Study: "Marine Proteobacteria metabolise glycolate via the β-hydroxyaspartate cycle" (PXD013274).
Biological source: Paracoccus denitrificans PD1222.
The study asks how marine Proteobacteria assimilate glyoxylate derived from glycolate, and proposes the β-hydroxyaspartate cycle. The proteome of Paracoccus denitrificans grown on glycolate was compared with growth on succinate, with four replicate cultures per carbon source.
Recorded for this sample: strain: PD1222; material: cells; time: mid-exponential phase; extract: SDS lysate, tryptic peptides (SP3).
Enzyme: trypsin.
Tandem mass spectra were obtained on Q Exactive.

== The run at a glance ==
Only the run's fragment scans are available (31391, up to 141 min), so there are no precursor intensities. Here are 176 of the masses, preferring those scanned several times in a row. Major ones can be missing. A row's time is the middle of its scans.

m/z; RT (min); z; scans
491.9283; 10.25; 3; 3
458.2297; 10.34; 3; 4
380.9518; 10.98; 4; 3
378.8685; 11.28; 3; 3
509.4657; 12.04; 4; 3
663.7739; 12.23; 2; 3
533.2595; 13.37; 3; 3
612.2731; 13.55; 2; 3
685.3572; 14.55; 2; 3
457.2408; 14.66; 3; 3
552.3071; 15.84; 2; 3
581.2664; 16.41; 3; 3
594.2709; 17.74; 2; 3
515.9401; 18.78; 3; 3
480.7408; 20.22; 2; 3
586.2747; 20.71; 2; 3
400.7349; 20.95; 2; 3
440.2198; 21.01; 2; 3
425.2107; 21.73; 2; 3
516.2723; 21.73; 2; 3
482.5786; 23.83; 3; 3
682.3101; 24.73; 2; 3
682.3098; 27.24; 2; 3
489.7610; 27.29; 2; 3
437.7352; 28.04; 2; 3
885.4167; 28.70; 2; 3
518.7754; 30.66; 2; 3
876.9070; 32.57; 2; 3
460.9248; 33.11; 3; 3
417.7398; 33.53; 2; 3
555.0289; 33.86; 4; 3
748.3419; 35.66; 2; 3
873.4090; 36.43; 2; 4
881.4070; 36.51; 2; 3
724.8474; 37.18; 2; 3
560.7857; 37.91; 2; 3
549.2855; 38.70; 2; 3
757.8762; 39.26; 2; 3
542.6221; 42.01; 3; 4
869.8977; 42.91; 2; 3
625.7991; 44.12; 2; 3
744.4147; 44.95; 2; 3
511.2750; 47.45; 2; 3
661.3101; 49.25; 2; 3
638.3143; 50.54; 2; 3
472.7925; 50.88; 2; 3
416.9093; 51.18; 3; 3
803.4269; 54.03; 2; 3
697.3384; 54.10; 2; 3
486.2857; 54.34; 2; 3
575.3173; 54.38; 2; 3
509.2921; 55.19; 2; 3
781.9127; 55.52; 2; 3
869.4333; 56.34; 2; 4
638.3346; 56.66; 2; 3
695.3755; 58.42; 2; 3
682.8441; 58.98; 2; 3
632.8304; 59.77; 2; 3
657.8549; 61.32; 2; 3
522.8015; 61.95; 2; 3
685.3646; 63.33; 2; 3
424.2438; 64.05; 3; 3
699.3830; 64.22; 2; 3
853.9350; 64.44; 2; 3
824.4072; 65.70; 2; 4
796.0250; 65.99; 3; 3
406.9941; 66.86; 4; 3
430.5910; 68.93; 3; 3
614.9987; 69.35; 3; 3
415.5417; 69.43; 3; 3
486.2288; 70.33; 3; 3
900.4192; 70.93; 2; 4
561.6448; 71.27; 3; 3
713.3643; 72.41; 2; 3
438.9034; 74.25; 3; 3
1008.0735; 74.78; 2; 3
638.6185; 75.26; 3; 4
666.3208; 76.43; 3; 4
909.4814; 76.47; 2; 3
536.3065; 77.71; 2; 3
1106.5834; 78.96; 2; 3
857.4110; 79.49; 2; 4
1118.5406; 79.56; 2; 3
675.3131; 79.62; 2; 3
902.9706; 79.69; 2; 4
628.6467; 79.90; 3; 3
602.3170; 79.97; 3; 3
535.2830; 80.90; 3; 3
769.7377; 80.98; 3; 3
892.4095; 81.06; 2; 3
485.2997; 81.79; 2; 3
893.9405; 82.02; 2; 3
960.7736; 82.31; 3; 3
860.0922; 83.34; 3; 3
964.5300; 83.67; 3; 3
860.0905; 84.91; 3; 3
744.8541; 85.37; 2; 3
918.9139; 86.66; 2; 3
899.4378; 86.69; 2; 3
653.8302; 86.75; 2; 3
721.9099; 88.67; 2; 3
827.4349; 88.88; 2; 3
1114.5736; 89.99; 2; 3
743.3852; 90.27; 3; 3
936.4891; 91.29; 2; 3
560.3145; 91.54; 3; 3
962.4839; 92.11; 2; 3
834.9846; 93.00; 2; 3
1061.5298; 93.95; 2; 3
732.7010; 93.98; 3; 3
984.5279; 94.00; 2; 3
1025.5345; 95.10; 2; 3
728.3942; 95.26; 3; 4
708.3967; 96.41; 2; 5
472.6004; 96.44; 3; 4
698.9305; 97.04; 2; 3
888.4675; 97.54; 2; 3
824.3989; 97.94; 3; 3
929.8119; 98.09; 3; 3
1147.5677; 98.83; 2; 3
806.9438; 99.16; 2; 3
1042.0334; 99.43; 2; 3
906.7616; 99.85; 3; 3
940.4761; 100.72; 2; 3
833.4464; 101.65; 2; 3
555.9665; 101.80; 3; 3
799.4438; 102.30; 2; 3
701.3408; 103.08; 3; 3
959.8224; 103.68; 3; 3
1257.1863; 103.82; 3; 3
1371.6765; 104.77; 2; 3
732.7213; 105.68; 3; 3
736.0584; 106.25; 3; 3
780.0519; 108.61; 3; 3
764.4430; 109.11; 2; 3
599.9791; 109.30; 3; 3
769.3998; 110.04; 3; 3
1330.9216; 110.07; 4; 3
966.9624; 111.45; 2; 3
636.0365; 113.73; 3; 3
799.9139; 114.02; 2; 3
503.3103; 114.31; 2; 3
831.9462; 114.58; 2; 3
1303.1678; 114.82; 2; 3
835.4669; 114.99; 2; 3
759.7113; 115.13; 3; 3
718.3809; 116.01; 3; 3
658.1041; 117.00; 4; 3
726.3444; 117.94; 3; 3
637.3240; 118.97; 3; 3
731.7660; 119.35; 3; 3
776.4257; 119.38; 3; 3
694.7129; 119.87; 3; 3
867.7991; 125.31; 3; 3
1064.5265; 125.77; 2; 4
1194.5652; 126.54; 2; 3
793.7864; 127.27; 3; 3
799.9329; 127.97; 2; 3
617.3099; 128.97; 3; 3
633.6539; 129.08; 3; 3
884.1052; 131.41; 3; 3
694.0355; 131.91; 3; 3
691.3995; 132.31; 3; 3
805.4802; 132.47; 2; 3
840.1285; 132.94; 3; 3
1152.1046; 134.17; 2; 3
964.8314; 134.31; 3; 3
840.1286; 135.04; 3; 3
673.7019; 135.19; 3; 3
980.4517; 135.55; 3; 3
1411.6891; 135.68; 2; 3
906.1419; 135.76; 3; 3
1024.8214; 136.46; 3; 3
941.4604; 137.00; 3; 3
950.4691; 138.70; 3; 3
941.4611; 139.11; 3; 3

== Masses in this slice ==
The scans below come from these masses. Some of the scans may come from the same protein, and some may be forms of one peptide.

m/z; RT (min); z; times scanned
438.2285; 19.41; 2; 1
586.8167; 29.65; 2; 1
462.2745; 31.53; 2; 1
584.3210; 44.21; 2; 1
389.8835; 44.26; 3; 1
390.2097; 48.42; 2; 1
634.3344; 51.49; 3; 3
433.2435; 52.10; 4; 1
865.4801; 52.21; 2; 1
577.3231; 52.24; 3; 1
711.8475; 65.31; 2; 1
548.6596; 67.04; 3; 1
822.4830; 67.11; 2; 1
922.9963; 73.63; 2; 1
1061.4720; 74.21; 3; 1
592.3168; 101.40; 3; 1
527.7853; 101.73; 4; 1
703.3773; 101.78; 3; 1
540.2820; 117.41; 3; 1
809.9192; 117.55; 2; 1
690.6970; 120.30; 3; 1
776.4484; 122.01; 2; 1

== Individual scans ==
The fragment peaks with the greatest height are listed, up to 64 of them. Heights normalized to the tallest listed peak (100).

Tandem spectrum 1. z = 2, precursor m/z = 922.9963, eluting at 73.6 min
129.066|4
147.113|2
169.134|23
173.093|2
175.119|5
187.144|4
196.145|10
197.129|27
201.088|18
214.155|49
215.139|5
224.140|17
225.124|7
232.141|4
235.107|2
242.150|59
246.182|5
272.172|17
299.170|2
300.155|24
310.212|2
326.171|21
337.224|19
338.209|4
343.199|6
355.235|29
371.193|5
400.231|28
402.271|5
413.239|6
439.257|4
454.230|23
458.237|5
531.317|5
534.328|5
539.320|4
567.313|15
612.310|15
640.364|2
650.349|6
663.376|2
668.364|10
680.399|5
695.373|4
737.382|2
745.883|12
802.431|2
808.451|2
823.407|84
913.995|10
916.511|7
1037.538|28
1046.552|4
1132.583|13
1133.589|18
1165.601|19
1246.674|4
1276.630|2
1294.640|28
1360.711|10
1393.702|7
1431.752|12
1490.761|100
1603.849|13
Peptide call: QILPVEQLTPNPDQPR
How sure: almost certain, 99%
Source protein: ParB-like partition protein (Pden_0007, A1AXY0)
Peak assignments: internal PV-CO (169.134); y1+ (175.119); internal LT-CO (187.144); internal PV (197.129); a2+ (214.155); internal LT (215.139); b2-H2O+ (224.140); b2-NH3+ (225.124); b2+ (242.150); y2+ (272.172); internal LPV (310.212); internal PVE (326.171); b3-H2O+ (337.224); b3-NH3+ (338.209); internal QLT (343.199); b3+ (355.235); internal EQL (371.193); y3+ (400.231); internal LPVE (439.257); internal PVEQ (454.230); b5-NH3+ (534.328); internal PVEQL (567.313); y5+ (612.310); b6-NH3+ (663.376); internal PVEQLT (668.364); b6+ (680.399); y13++ (745.883); y14++ (802.431); b7+ (808.451); y7+ (823.407); precursor-H2O++ (913.995); y9+ (1037.538); y10+ (1165.601); y11-H2O+ (1276.630); y11+ (1294.640); y12+ (1393.702); y13+ (1490.761); y14+ (1603.849)
Probably mixed in: AEVIANLSEGQTVEGVVK (2+), giving y1+ (147.113); b2+ (201.088); y2+ (246.182); b3+ (300.155); y4+ (402.271); b4+ (413.239); y5+ (531.317); y9+ (916.511); y11+ (1132.583)

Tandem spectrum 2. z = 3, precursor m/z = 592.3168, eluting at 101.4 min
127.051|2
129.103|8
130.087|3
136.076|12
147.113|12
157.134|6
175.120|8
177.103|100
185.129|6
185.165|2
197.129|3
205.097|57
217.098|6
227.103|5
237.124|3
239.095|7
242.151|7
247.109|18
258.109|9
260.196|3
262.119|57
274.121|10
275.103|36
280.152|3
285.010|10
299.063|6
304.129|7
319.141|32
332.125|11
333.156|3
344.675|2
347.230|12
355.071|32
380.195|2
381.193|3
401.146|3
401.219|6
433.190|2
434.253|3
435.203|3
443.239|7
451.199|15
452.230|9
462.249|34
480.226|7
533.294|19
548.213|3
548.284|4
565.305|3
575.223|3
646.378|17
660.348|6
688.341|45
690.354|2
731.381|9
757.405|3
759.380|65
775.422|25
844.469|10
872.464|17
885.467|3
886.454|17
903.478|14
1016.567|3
Peptide call: RSFAPEALQELADSLK
How sure: almost certain, 99%
Source protein: ParB-like partition protein (Pden_0007, A1AXY0)
Peak assignments: y1-H2O+ (129.103); y1-NH3+ (130.087); y1+ (147.113); y2+ (260.196); b5++ (280.152); b6++ (344.675); y3+ (347.230); b7++ (380.195); a4+ (434.253); y8-H2O++ (443.239); b4+ (462.249); y5+ (533.294); y6+ (646.378); a6+ (660.348); b6+ (688.341); a7+ (731.381); y7-H2O+ (757.405); b7+ (759.380); y7+ (775.422); a8+ (844.469); b8+ (872.464); y8-H2O+ (885.467); y8-NH3+ (886.454); y8+ (903.478); y9+ (1016.567)

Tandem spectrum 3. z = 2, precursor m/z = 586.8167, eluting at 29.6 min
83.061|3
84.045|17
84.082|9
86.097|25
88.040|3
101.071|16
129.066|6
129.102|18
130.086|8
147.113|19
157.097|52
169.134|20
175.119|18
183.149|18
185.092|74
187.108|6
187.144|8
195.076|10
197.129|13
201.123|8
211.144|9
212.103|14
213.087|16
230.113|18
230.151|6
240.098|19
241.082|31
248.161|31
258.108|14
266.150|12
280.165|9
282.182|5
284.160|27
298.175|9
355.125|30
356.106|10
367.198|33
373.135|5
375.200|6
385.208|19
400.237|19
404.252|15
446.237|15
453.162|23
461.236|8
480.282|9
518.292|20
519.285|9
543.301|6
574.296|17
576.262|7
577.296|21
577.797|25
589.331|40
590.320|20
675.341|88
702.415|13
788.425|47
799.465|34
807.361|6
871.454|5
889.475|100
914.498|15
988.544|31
Peptide call: SPVTITQAAER
How sure: almost certain, 99%
Source protein: Iron-sulfur cluster assembly accessory protein (Pden_4304, A1BA24)
Peak assignments: imm. E-H2O (84.045); imm. L/I (86.097); imm. Q (101.071); a2+ (157.097); internal PV-CO (169.134); y1+ (175.119); b2+ (185.092); internal PV (197.129); internal VT (201.123); internal TQ-H2O (212.103); internal TQ (230.113); b3-H2O+ (266.150); internal PVT-H2O (280.165); b3+ (284.160); internal PVT (298.175); b4-H2O+ (367.198); y3+ (375.200); b4+ (385.208); y4+ (446.237); b5-H2O+ (480.282); y10++ (543.301); y5+ (574.296); y6+ (675.341); y7+ (788.425); y8+ (889.475); y9+ (988.544)
Probably mixed in: QEDPLANGVTK (2+), giving y1+ (147.113); y2+ (248.161); b2+ (258.108); b3+ (373.135); y4+ (404.252); y5+ (518.292); y6+ (589.331); y7+ (702.415); y8+ (799.465); y9+ (914.498)

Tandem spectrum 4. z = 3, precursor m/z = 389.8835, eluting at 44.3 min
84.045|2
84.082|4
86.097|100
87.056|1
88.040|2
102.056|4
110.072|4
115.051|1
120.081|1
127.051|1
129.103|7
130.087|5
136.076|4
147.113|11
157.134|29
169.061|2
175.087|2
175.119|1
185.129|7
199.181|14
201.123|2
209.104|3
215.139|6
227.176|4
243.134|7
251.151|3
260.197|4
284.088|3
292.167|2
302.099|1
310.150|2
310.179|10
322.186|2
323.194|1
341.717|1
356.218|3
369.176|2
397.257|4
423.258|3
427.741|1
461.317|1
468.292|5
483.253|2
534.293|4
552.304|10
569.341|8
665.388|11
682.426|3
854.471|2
Peptide call: ALEGDLTAHLK
How sure: almost certain, 99%
Source protein: ParB-like partition protein (Pden_0007, A1AXY0)
Peak assignments: imm. E-H2O (84.045); imm. K-NH3 (84.082); imm. L/I (86.097); imm. D (88.040); imm. E (102.056); imm. H (110.072); y1-H2O+ (129.103); y1-NH3+ (130.087); y1+ (147.113); a2+ (157.134); b2+ (185.129); internal AH (209.104); internal LT (215.139); internal LE (243.134); internal HL (251.151); y2+ (260.197); internal EGD-H2O (284.088); internal EGD (302.099); internal TAH (310.150); internal AHL (322.186); y6++ (341.717); y3+ (397.257); y8++ (427.741); y4+ (468.292); y9-H2O++ (483.253); y5+ (569.341); y6+ (682.426); y8+ (854.471)

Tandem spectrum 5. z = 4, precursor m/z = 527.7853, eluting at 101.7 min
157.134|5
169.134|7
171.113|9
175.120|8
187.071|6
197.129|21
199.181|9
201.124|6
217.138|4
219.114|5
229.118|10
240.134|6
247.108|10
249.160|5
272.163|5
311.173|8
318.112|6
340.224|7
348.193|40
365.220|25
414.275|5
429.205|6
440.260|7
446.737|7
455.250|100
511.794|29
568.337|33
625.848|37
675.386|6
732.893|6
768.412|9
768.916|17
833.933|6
Peptide call: GLSALMADVDLIPSERPAPR
How sure: almost certain, 99%
Source protein: ParB-like partition protein (Pden_0007, A1AXY0)
Peak assignments: b2+ (171.113); y1+ (175.120); internal AD (187.071); internal LS (201.124); internal DL (229.118); b3-H2O+ (240.134); internal LSA (272.163); b4-H2O+ (311.173); internal MAD (318.112); y4+ (440.260); y8-NH3++ (446.737); y8++ (455.250); y9++ (511.794); y10++ (568.337); y11++ (625.848); y12++ (675.386); y13++ (732.893); y14++ (768.412); y14++ isotope (768.916); y15++ (833.933)

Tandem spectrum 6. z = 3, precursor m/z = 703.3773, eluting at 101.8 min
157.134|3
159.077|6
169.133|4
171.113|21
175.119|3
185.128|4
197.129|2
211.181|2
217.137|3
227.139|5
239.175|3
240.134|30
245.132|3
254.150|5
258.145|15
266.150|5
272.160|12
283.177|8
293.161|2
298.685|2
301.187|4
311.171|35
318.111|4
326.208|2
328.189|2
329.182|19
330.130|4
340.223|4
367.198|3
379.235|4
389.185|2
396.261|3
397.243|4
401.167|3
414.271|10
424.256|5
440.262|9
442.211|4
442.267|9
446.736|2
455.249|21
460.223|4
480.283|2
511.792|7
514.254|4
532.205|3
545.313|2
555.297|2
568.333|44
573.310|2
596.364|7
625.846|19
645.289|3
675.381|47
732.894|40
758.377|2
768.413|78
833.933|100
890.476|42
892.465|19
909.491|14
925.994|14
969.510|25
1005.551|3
Same neutral mass as scan 5, in a different charge state and at about the same time. Shared peaks include that scan's y8++, y9++, y10++, y11++, y12++, y13++, y14++ and y15++.
Peptide call: GLSALMADVDLIPSERPAPR
How sure: almost certain, 99%
Source protein: ParB-like partition protein (Pden_0007, A1AXY0)
Peak assignments: internal AL-CO (157.134); internal SA (159.077); b2+ (171.113); y1+ (175.119); internal AL (185.128); internal LM-CO (217.137); b3-H2O+ (240.134); internal LM (245.132); internal LSA-H2O (254.150); b3+ (258.145); internal PAP (266.150); internal LSA (272.160); y5++ (298.685); a4+ (301.187); b4-H2O+ (311.171); internal MAD (318.111); internal VDL (328.189); b4+ (329.182); internal DVD (330.130); internal ADVD (401.167); a5+ (414.271); b5-H2O+ (424.256); y4+ (440.262); b5+ (442.267); y8-NH3++ (446.736); y8++ (455.249); y9++ (511.792); a6+ (545.313); b6-H2O+ (555.297); y10++ (568.333); b6+ (573.310); y5+ (596.364); y11++ (625.846); y12++ (675.381); y13++ (732.894); y14++ (768.413); y15++ (833.933); y16++ (890.476); y8-NH3+ (892.465); y8+ (909.491); y17++ (925.994); y18++ (969.510); y9-NH3+ (1005.551)

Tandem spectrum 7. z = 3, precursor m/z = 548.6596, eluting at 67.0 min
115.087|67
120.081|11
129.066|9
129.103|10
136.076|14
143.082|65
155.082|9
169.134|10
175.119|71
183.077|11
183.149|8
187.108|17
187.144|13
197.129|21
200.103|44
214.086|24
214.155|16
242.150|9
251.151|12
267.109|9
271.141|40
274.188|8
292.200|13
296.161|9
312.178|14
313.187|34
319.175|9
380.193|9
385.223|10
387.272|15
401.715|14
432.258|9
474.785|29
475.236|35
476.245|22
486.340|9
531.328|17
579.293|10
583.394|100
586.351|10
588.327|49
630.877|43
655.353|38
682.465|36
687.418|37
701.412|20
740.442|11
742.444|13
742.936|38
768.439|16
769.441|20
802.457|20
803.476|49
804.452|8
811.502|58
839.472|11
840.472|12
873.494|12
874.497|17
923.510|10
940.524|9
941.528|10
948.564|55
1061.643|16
Peptide call: AAQIAQLHEVPVIVR
How sure: almost certain, 99%
Source protein: ParB-like partition protein (Pden_0007, A1AXY0)
Peak assignments: a2+ (115.087); b2+ (143.082); internal VP-CO (169.134); y1+ (175.119); internal VP (197.129); internal AQ (200.103); internal QI-CO (214.155); internal QI (242.150); internal LH (251.151); internal HE (267.109); b3+ (271.141); y2+ (274.188); y5++ (292.200); internal AQI (313.187); internal LHE (380.193); y3+ (387.272); y8++ (474.785); y4+ (486.340); y9++ (531.328); y5+ (583.394); y10-H2O++ (586.351); y11++ (630.877); y6+ (682.465); y12++ (687.418); y13-H2O++ (742.444); y13-NH3++ (742.936); y7+ (811.502); y8+ (948.564); y9+ (1061.643)
Probably mixed in: SRPGVTGLATLIYHR (3+), giving y2+ (312.178); y4+ (588.327); b7+ (655.353); y5+ (701.412); b8+ (768.439); y6+ (802.457); b9+ (839.472); y7+ (873.494); b10+ (940.524)

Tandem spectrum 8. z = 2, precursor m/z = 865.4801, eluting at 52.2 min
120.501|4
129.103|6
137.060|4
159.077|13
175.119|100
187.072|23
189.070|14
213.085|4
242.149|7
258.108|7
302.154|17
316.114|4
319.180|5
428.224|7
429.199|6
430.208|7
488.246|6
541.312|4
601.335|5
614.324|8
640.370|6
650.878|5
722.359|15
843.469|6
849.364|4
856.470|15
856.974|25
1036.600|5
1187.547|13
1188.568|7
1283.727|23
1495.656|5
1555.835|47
Peptide call: GMLQPLIVRPHPTDR
How sure: highly likely, 90%
Source protein: ParB-like partition protein (Pden_0007, A1AXY0)
Peak assignments: y1+ (175.119); b2+ (189.070); internal LQ (242.149); b3+ (302.154); b4+ (430.208); y4+ (488.246); y11++ (650.878); y6+ (722.359); precursor-H2O++ (856.470); precursor-NH3++ (856.974); y11-NH3+ (1283.727); b14+ (1555.835)

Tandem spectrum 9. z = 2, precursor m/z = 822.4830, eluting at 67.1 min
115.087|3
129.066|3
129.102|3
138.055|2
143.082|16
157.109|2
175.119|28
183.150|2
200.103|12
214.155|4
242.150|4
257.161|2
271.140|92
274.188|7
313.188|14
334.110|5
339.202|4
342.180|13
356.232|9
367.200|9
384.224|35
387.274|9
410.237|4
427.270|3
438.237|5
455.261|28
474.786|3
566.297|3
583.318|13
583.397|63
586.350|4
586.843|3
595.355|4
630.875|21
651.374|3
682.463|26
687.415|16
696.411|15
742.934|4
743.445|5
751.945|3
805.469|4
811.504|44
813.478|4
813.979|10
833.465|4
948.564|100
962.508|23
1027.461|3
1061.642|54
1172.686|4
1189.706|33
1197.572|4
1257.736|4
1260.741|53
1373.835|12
The same neutral mass as scan 7, at another charge and at about the same time. Recurring here: scan 7's y5+, y6+, y7+, y8+, y8++, y9+, y11++ and y12++.
Peptide call: AAQIAQLHEVPVIVR
How sure: almost certain, 99%
Source protein: ParB-like partition protein (Pden_0007, A1AXY0)
Peak assignments: a2+ (115.087); b2+ (143.082); y1-H2O+ (157.109); y1+ (175.119); internal AQ (200.103); internal QI-CO (214.155); internal QI (242.150); y2-NH3+ (257.161); b3+ (271.140); y2+ (274.188); internal AQI (313.188); a4+ (356.232); b4-NH3+ (367.200); b4+ (384.224); y3+ (387.274); a5+ (427.270); b5-NH3+ (438.237); b5+ (455.261); y8++ (474.786); b6-NH3+ (566.297); b6+ (583.318); y5+ (583.397); y10-H2O++ (586.350); y10-NH3++ (586.843); y10++ (595.355); y11++ (630.875); y6+ (682.463); y12++ (687.415); b7+ (696.411); y13-NH3++ (742.934); a8+ (805.469); y7+ (811.504); precursor-H2O++ (813.478); precursor-NH3++ (813.979); b8+ (833.465); y8+ (948.564); b9+ (962.508); y9+ (1061.642); y10-NH3+ (1172.686); y10+ (1189.706); y11+ (1260.741); y12+ (1373.835)

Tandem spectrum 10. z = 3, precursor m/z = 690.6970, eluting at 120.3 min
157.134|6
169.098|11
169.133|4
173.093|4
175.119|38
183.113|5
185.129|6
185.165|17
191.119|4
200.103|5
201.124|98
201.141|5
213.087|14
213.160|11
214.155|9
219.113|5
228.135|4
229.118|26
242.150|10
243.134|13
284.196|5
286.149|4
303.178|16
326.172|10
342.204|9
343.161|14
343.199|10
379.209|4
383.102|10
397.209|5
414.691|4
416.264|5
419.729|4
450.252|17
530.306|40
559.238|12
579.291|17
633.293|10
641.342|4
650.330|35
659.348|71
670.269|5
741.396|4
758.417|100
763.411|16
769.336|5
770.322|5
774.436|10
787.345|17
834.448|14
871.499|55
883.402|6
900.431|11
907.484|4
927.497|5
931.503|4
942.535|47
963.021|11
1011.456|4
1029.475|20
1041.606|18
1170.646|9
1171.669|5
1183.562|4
Peptide call: DLNDTEVLEVAIVENIQR
How sure: almost certain, 99%
Source protein: ParB-like partition protein (Pden_0007, A1AXY0)
Peak assignments: internal AI-CO (157.134); y1+ (175.119); internal AI (185.129); internal VL-CO (185.165); a2+ (201.124); internal VL (213.160); internal IQ-CO (214.155); internal LN (228.135); b2+ (229.118); internal IQ (242.150); internal LE (243.134); internal VAI (284.196); y2-NH3+ (286.149); y2+ (303.178); internal EVL (342.204); b3+ (343.161); y3+ (416.264); y4+ (530.306); b5+ (559.238); y5-H2O+ (641.342); y5+ (659.348); b6-H2O+ (670.269); y6-NH3+ (741.396); y6+ (758.417); b7-H2O+ (769.336); b7-NH3+ (770.322); b7+ (787.345); y7+ (871.499); b8-NH3+ (883.402); b8+ (900.431); y8+ (942.535); b9-H2O+ (1011.456); b9+ (1029.475); y9+ (1041.606); y10+ (1170.646)

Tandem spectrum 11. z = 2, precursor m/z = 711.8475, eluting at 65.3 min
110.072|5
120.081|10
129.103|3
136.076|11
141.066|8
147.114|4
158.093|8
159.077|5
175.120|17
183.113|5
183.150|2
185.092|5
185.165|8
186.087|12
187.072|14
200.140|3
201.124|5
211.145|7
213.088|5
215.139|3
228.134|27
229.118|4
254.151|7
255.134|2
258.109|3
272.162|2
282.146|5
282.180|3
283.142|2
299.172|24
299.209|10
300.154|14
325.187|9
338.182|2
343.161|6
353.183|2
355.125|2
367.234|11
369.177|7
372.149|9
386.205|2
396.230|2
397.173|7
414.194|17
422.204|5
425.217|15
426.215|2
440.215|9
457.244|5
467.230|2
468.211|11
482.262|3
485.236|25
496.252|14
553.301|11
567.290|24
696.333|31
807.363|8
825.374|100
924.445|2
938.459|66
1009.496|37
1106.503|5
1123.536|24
Peptide call: ADLNAIEEAASYR
How sure: almost certain, 99%
Source protein: ParB-like partition protein (Pden_0007, A1AXY0)
Peak assignments: imm. Y (136.076); y1-NH3+ (158.093); a2+ (159.077); y1+ (175.120); internal NA (186.087); b2+ (187.072); internal LN-CO (200.140); internal DL-CO (201.124); internal LN (228.134); internal DL (229.118); a3+ (272.162); b3-H2O+ (282.146); internal LNA (299.172); b3+ (300.154); y2+ (338.182); internal DLN (343.161); a4+ (386.205); b4-NH3+ (397.173); b4+ (414.194); y3+ (425.217); a5+ (457.244); b5-H2O+ (467.230); b5-NH3+ (468.211); b5+ (485.236); y4+ (496.252); y5+ (567.290); y6+ (696.333); y7-H2O+ (807.363); y7+ (825.374); y8+ (938.459); y9+ (1009.496); y10-NH3+ (1106.503); y10+ (1123.536)

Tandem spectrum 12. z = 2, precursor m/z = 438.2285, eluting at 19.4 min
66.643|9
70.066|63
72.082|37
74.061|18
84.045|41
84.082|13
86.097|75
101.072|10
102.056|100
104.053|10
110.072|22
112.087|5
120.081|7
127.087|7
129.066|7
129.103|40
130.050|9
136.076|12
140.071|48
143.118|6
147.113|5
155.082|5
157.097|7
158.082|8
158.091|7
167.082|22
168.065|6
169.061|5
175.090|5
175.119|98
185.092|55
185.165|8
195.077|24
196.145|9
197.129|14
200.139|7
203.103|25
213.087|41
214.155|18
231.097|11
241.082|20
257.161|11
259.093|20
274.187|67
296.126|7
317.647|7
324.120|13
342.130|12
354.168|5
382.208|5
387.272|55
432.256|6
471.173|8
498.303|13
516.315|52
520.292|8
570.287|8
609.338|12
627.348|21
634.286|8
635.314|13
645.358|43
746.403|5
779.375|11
Peptide call: ETEELVR
How sure: almost certain, 99%
Source protein: ParB-like partition protein (Pden_0007, A1AXY0)
Peak assignments: imm. V (72.082); imm. T (74.061); imm. E-H2O (84.045); imm. L/I (86.097); a1+ (102.056); imm. R-NH3 (112.087); y1-NH3+ (158.091); y1+ (175.119); a2+ (203.103); b2-H2O+ (213.087); b2+ (231.097); internal EE-H2O (241.082); y2-NH3+ (257.161); internal EE (259.093); y2+ (274.187); b3-H2O+ (342.130); y3+ (387.272); b4-H2O+ (471.173); y4-H2O+ (498.303); y4+ (516.315); y5-H2O+ (627.348); y5+ (645.358); y6+ (746.403)

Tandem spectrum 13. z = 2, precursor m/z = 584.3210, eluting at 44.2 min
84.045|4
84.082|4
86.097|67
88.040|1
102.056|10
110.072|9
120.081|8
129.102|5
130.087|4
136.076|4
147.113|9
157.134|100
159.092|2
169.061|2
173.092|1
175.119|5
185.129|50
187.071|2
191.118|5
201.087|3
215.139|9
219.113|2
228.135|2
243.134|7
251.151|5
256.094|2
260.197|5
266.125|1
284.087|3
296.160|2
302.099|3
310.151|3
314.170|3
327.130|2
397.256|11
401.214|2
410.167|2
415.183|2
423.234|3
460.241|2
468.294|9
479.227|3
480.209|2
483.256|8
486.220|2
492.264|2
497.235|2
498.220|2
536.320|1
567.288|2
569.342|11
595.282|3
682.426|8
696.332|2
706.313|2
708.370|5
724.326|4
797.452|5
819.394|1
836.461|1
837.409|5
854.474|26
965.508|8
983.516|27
Same neutral mass as scan 4, at another charge and at about the same time. Shared peaks include that scan's b2+, y1+, y2+, y3+, y4+, y5+, y6+ and y8+.
Peptide call: ALEGDLTAHLK
How sure: almost certain, 99%
Source protein: ParB-like partition protein (Pden_0007, A1AXY0)
Peak assignments: imm. E-H2O (84.045); imm. K-NH3 (84.082); imm. L/I (86.097); imm. D (88.040); imm. E (102.056); imm. H (110.072); y1-H2O+ (129.102); y1-NH3+ (130.087); y1+ (147.113); a2+ (157.134); internal EG-H2O (169.061); internal TA (173.092); b2+ (185.129); internal EG (187.071); internal LT (215.139); internal LE (243.134); internal HL (251.151); y2+ (260.197); internal EGD-H2O (284.087); b3-H2O+ (296.160); internal EGD (302.099); internal TAH (310.151); b3+ (314.170); y3+ (397.256); internal LEGD (415.183); internal LTAH (423.234); y4+ (468.294); y9-H2O++ (483.256); b5+ (486.220); y9++ (492.264); y5+ (569.342); y6+ (682.426); y7+ (797.452); y8-H2O+ (836.461); y8+ (854.474); y9-H2O+ (965.508); y9+ (983.516)

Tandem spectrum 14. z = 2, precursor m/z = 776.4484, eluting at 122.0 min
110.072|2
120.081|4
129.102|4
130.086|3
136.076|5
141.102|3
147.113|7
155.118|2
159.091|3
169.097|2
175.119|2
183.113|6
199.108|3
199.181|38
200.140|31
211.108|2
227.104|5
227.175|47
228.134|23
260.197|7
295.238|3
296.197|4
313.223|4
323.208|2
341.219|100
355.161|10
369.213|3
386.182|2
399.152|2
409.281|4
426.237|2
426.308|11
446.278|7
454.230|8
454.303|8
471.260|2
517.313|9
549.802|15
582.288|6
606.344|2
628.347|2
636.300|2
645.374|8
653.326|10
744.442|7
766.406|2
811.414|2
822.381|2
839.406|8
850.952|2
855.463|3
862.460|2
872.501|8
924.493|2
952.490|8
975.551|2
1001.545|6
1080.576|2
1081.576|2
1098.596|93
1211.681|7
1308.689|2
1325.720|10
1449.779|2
Peptide call: LLNLPEQVQAWLK
How sure: almost certain, 99%
Source protein: ParB-like partition protein (Pden_0007, A1AXY0)
Peak assignments: y1-H2O+ (129.102); y1-NH3+ (130.086); y1+ (147.113); imm. W (159.091); internal PE-CO (199.108); a2+ (199.181); internal LN-CO (200.140); internal PE (227.104); b2+ (227.175); internal LN (228.134); y2+ (260.197); a3+ (313.223); b3-H2O+ (323.208); b3+ (341.219); internal PEQ (355.161); internal QAW (386.182); a4+ (426.308); y3+ (446.278); internal NLPE (454.230); b4+ (454.303); y4+ (517.313); y9++ (549.802); internal PEQVQ (582.288); y10++ (606.344); y5-NH3+ (628.347); y5+ (645.374); internal PEQVQA (653.326); y6+ (744.442); y7+ (872.501); y8+ (1001.545); y9-H2O+ (1080.576); y9-NH3+ (1081.576); y9+ (1098.596); y10+ (1211.681); y11-NH3+ (1308.689); y11+ (1325.720)

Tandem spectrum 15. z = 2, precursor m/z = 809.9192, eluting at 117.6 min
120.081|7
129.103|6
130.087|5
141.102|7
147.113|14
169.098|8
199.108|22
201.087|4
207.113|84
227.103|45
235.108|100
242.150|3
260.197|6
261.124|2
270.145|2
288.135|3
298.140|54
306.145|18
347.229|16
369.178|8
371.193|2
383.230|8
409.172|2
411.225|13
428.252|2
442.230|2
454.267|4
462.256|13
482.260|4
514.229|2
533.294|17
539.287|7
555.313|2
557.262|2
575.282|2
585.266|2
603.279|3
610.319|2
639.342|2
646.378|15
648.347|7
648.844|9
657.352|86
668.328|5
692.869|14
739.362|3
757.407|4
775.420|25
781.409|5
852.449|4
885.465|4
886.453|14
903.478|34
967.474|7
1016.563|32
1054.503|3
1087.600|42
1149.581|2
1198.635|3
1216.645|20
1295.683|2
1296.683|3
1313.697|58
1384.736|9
Relative to scan 2, this peptide measures about 156.10 Da lighter. The peaks in common include scan 2's y1+, y2+, y3+, y5+, y6+, y7+, y8+ and y9+. Moved by the same mass: scan 2's b4+ to 306.145 (b3+ here), b7+ to 603.279 (b6+ here).
Peptide call: SFAPEALQELADSLK
How sure: almost certain, 99%
Source protein: ParB-like partition protein (Pden_0007, A1AXY0)
Peak assignments: imm. F (120.081); y1-H2O+ (129.103); y1-NH3+ (130.087); internal AP-CO (141.102); y1+ (147.113); internal AP (169.098); internal PE-CO (199.108); internal EA (201.087); a2+ (207.113); internal PE (227.103); b2+ (235.108); internal LQ (242.150); y2+ (260.197); b3-H2O+ (288.135); internal APE (298.140); b3+ (306.145); y3+ (347.229); internal APEA (369.178); internal LQE (371.193); internal PEAL (411.225); internal EALQ (442.230); y4+ (462.256); b5-H2O+ (514.229); y5+ (533.294); internal PEALQ (539.287); a6+ (575.282); b6-H2O+ (585.266); b6+ (603.279); y6+ (646.378); y12-H2O++ (648.347); y12-NH3++ (648.844); y12++ (657.352); internal PEALQE (668.328); y13++ (692.869); y7-H2O+ (757.407); y7+ (775.420); y8-H2O+ (885.465); y8-NH3+ (886.453); y8+ (903.478); y9+ (1016.563); y10+ (1087.600); y11-H2O+ (1198.635); y11+ (1216.645); y12-H2O+ (1295.683); y12-H2O+ isotope (1296.683); y12+ (1313.697); y13+ (1384.736)

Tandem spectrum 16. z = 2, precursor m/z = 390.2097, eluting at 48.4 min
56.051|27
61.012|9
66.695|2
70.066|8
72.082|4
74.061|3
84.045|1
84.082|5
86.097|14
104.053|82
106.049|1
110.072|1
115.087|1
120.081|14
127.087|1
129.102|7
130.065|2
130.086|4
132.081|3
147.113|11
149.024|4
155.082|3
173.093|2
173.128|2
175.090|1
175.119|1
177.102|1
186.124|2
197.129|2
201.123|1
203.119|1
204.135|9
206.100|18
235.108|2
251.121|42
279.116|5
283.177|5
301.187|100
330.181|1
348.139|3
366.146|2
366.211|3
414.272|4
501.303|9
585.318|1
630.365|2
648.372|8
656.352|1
Peptide call: MFSIPGK
How sure: almost certain, 99%
Source protein: Iron-sulfur cluster assembly accessory protein (Pden_4304, A1BA24)
Peak assignments: imm. P (70.066); imm. K-NH3 (84.082); imm. L/I (86.097); imm. M (104.053); imm. F (120.081); internal PG-CO (127.087); y1-H2O+ (129.102); y1-NH3+ (130.086); y1+ (147.113); internal PG (155.082); internal SI-CO (173.128); y2-H2O+ (186.124); internal SI (201.123); y2+ (204.135); internal FS (235.108); a2+ (251.121); b2+ (279.116); y3-H2O+ (283.177); y3+ (301.187); b3-H2O+ (348.139); b3+ (366.146); y4+ (414.272); y5+ (501.303); y6-H2O+ (630.365); y6+ (648.372)

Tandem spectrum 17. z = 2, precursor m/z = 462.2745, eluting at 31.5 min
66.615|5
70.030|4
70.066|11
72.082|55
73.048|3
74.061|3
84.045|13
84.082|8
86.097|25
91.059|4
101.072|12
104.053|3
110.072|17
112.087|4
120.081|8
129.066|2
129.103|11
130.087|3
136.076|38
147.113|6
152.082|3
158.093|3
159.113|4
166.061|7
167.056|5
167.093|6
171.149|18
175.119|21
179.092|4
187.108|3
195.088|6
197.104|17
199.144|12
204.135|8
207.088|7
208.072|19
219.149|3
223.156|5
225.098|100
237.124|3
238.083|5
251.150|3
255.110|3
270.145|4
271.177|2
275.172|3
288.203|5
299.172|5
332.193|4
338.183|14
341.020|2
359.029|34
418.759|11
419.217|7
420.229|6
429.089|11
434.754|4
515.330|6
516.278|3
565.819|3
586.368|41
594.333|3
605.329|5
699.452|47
Peptide call: SHIANLLR
How sure: almost certain, 99%
Source protein: ParB-like partition protein (Pden_0007, A1AXY0)
Peak assignments: imm. L/I (86.097); imm. H (110.072); imm. R-NH3 (112.087); y1-NH3+ (158.093); y1+ (175.119); a2+ (197.104); b2-H2O+ (207.088); internal HI-CO (223.156); b2+ (225.098); internal HI (251.150); y2-NH3+ (271.177); y2+ (288.203); internal IAN (299.172); b3+ (338.183); y7++ (418.759); y4+ (515.330); y5+ (586.368); y6+ (699.452)

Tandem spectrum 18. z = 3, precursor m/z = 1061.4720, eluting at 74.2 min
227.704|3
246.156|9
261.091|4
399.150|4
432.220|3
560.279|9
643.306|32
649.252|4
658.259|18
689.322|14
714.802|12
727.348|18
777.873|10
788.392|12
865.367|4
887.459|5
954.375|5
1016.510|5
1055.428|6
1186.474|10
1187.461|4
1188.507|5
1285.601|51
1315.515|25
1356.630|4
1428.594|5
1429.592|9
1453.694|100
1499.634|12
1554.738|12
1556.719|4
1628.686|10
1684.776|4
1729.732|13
Peptide call: KGGC(+57.02)AGMEYTMELAETPAPGDEVVEQGEAR
How sure: almost certain, 99%
Source protein: Iron-sulfur cluster assembly accessory protein (Pden_4304, A1BA24)
Peak assignments: y2+ (246.156); internal ME (261.091); internal PGDE (399.150); y4+ (432.220); y5+ (560.279); y12++ (643.306); b12-H2O++ (649.252); b12++ (658.259); y6+ (689.322); b13++ (714.802); y14++ (727.348); y15++ (777.873); y7+ (788.392); b16++ (865.367); y8+ (887.459); b9+ (954.375); y9+ (1016.510); b10+ (1055.428); b11+ (1186.474); y12+ (1285.601); b12+ (1315.515); y13+ (1356.630); b13+ (1428.594); y14+ (1453.694); b14+ (1499.634); y15+ (1554.738); b15+ (1628.686); b16+ (1729.732)

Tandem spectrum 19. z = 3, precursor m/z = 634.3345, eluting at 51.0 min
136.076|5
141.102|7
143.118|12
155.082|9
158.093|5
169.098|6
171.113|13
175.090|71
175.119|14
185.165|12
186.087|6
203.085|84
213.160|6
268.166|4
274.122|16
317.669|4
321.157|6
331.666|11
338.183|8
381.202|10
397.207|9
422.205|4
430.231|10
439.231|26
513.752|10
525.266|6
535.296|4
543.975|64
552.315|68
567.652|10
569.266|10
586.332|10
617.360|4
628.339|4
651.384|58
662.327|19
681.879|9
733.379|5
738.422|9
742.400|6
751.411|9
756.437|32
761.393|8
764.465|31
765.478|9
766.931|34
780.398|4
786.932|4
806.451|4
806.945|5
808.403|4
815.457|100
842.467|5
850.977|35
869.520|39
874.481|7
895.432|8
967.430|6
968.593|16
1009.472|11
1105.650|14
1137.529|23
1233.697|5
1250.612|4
Peptide call: VAINHSGTDGGQLVITYR
How sure: almost certain, 99%
Source protein: ParB-like partition protein (Pden_0007, A1AXY0)
Peak assignments: imm. Y (136.076); a2+ (143.118); y1-NH3+ (158.093); b2+ (171.113); y1+ (175.119); y2-NH3+ (321.157); b7-NH3++ (331.666); y2+ (338.183); y3-NH3+ (422.205); y3+ (439.231); b5+ (535.296); y4+ (552.315); b12++ (569.266); y5+ (651.384); b7-NH3+ (662.327); y6+ (764.465); b8+ (780.398); b9+ (895.432); b11+ (1009.472); b12+ (1137.529); b13+ (1250.612)
Probably mixed in: AMAPGLEQHVIGIRPGEK (3+), giving b2+ (203.085); b3+ (274.122); y4+ (430.231); y5+ (586.332); y7+ (756.437); y8+ (869.520); y9+ (968.593); y10+ (1105.650)

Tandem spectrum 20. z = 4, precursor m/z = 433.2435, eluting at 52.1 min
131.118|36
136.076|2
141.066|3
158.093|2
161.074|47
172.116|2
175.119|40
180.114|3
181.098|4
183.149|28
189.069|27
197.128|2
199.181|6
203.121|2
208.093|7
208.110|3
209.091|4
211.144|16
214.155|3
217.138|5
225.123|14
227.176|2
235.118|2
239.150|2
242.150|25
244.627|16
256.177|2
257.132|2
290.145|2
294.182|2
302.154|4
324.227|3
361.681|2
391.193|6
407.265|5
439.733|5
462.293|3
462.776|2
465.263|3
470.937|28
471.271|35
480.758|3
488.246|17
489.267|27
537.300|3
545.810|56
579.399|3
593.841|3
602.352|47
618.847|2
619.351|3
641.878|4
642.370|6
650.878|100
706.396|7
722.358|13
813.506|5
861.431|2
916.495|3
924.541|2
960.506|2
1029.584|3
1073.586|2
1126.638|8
Same neutral mass as scan 8, in a different charge state and at about the same time. The peaks in common include that scan's b2+, b3+, y1+, y4+, y6+ and y11++.
Peptide call: GMLQPLIVRPHPTDR
How sure: almost certain, 99%
Source protein: ParB-like partition protein (Pden_0007, A1AXY0)
Peak assignments: y1-NH3+ (158.093); a2+ (161.074); y1+ (175.119); internal PL-CO (183.149); b2+ (189.069); internal LI-CO (199.181); internal PL (211.144); internal LQ-CO (214.155); internal LI (227.176); internal PH (235.118); internal LQ (242.150); y4++ (244.627); internal VR (256.177); y2+ (290.145); b3+ (302.154); internal PLI (324.227); y6++ (361.681); y3+ (391.193); y7++ (439.733); y8-NH3++ (480.758); y4+ (488.246); y8++ (489.267); y9-NH3++ (537.300); y9++ (545.810); internal PLIVR (579.399); y10-NH3++ (593.841); y10++ (602.352); y11-H2O++ (641.878); y11-NH3++ (642.370); y11++ (650.878); y12-NH3++ (706.396); y6+ (722.358); y7-NH3+ (861.431); y8-NH3+ (960.506); y9-NH3+ (1073.586)

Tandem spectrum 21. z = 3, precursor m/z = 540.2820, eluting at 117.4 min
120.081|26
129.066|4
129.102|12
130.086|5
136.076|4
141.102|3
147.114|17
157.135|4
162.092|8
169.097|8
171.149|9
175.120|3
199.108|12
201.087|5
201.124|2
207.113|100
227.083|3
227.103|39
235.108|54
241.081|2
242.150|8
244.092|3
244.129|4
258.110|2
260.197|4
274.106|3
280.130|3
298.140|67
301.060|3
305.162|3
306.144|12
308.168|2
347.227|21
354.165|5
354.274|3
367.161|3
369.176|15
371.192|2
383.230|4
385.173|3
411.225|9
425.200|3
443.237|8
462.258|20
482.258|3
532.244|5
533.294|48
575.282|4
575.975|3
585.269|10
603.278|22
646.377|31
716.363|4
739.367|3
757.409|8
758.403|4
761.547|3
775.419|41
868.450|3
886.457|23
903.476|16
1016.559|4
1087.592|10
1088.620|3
Same neutral mass as scan 15, at another charge and at about the same time. The peaks in common include that scan's y3+, y4+, y5+, y6+, y7+, y8+, y9+ and y10+.
Peptide call: SFAPEALQELADSLK
How sure: almost certain, 99%
Source protein: ParB-like partition protein (Pden_0007, A1AXY0)
Peak assignments: imm. F (120.081); y1-H2O+ (129.102); y1-NH3+ (130.086); internal AP-CO (141.102); y1+ (147.114); internal AP (169.097); internal PE-CO (199.108); internal EA (201.087); internal SL (201.124); a2+ (207.113); internal PE (227.103); b2+ (235.108); internal LQ (242.150); internal QE (258.110); y2+ (260.197); internal APE-H2O (280.130); internal APE (298.140); b3+ (306.144); y3+ (347.227); internal APEA (369.176); internal LQE (371.192); internal PEAL (411.225); y8-H2O++ (443.237); y4+ (462.258); b5+ (532.244); y5+ (533.294); a6+ (575.282); b6-H2O+ (585.269); b6+ (603.278); y6+ (646.377); b7+ (716.363); y7-H2O+ (757.409); y7-NH3+ (758.403); y7+ (775.419); y8-NH3+ (886.457); y8+ (903.476); y9+ (1016.559); y10+ (1087.592)

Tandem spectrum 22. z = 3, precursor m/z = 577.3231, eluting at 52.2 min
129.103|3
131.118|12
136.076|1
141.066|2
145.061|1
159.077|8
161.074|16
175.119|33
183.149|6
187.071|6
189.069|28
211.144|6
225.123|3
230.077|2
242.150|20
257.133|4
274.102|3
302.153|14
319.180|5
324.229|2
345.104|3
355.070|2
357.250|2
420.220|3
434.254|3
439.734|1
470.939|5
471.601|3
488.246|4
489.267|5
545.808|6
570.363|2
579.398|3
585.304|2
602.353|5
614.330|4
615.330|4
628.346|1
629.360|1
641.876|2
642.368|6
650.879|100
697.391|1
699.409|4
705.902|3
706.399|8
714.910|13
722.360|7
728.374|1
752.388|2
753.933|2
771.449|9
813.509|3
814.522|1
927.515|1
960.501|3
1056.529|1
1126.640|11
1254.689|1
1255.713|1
The same neutral mass as scan 8, in a different charge state and at about the same time. Recurring here: scan 8's b2+, b3+, y1+, y4+, y6+ and y11++.
Peptide call: GMLQPLIVRPHPTDR
How sure: almost certain, 99%
Source protein: ParB-like partition protein (Pden_0007, A1AXY0)
Peak assignments: a2+ (161.074); y1+ (175.119); internal PL-CO (183.149); b2+ (189.069); internal PL (211.144); internal LQ (242.150); b3+ (302.153); internal PLI (324.229); y7++ (439.734); y4+ (488.246); y8++ (489.267); y9++ (545.808); internal PLIVR (579.398); y10++ (602.353); y11-H2O++ (641.876); y11-NH3++ (642.368); y11++ (650.879); y12-H2O++ (705.902); y12-NH3++ (706.399); y12++ (714.910); y6+ (722.360); y13++ (771.449); y8-NH3+ (960.501)

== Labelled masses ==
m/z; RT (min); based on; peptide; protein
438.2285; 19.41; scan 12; ETEELVR; ParB-like partition protein (A1AXY0)
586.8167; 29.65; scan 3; SPVTITQAAER; Iron-sulfur cluster assembly accessory protein (A1BA24)
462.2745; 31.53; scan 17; SHIANLLR; ParB-like partition protein (A1AXY0)
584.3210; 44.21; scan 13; ALEGDLTAHLK; ParB-like partition protein (A1AXY0)
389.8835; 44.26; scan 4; ALEGDLTAHLK; ParB-like partition protein (A1AXY0)
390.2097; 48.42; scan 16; MFSIPGK; Iron-sulfur cluster assembly accessory protein (A1BA24)
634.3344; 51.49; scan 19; VAINHSGTDGGQLVITYR; ParB-like partition protein (A1AXY0)
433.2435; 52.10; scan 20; GMLQPLIVRPHPTDR; ParB-like partition protein (A1AXY0)
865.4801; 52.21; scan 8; GMLQPLIVRPHPTDR; ParB-like partition protein (A1AXY0)
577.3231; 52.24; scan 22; GMLQPLIVRPHPTDR; ParB-like partition protein (A1AXY0)
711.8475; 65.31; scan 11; ADLNAIEEAASYR; ParB-like partition protein (A1AXY0)
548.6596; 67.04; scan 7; AAQIAQLHEVPVIVR; ParB-like partition protein (A1AXY0)
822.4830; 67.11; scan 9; AAQIAQLHEVPVIVR; ParB-like partition protein (A1AXY0)
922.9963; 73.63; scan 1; QILPVEQLTPNPDQPR; ParB-like partition protein (A1AXY0)
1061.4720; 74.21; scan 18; KGGC(+57.02)AGMEYTMELAETPAPGDEVVEQGEAR; Iron-sulfur cluster assembly accessory protein (A1BA24)
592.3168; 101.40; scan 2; RSFAPEALQELADSLK; ParB-like partition protein (A1AXY0)
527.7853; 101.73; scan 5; GLSALMADVDLIPSERPAPR; ParB-like partition protein (A1AXY0)
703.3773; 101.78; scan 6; GLSALMADVDLIPSERPAPR; ParB-like partition protein (A1AXY0)
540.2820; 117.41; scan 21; SFAPEALQELADSLK; ParB-like partition protein (A1AXY0)
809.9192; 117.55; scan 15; SFAPEALQELADSLK; ParB-like partition protein (A1AXY0)
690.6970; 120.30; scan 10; DLNDTEVLEVAIVENIQR; ParB-like partition protein (A1AXY0)
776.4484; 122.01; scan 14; LLNLPEQVQAWLK; ParB-like partition protein (A1AXY0)

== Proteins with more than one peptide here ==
- Scans 1, 2, 4, 5, 6, 7, 8, 9, 10, 11, 12, 13, 14, 15, 17, 19, 20, 21 and 22: 13 peptides of ParB-like partition protein (Pden_0007, A1AXY0). These scans cover residues 14-65, 68-82, 96-141, 163-183, 217-223, 247-257 and 260-277 of its 292 residues.
- Scans 3, 16 and 18: 3 peptides of Iron-sulfur cluster assembly accessory protein (Pden_4304, A1BA24). These scans cover residues 1-18 and 38-67 of its 123 residues.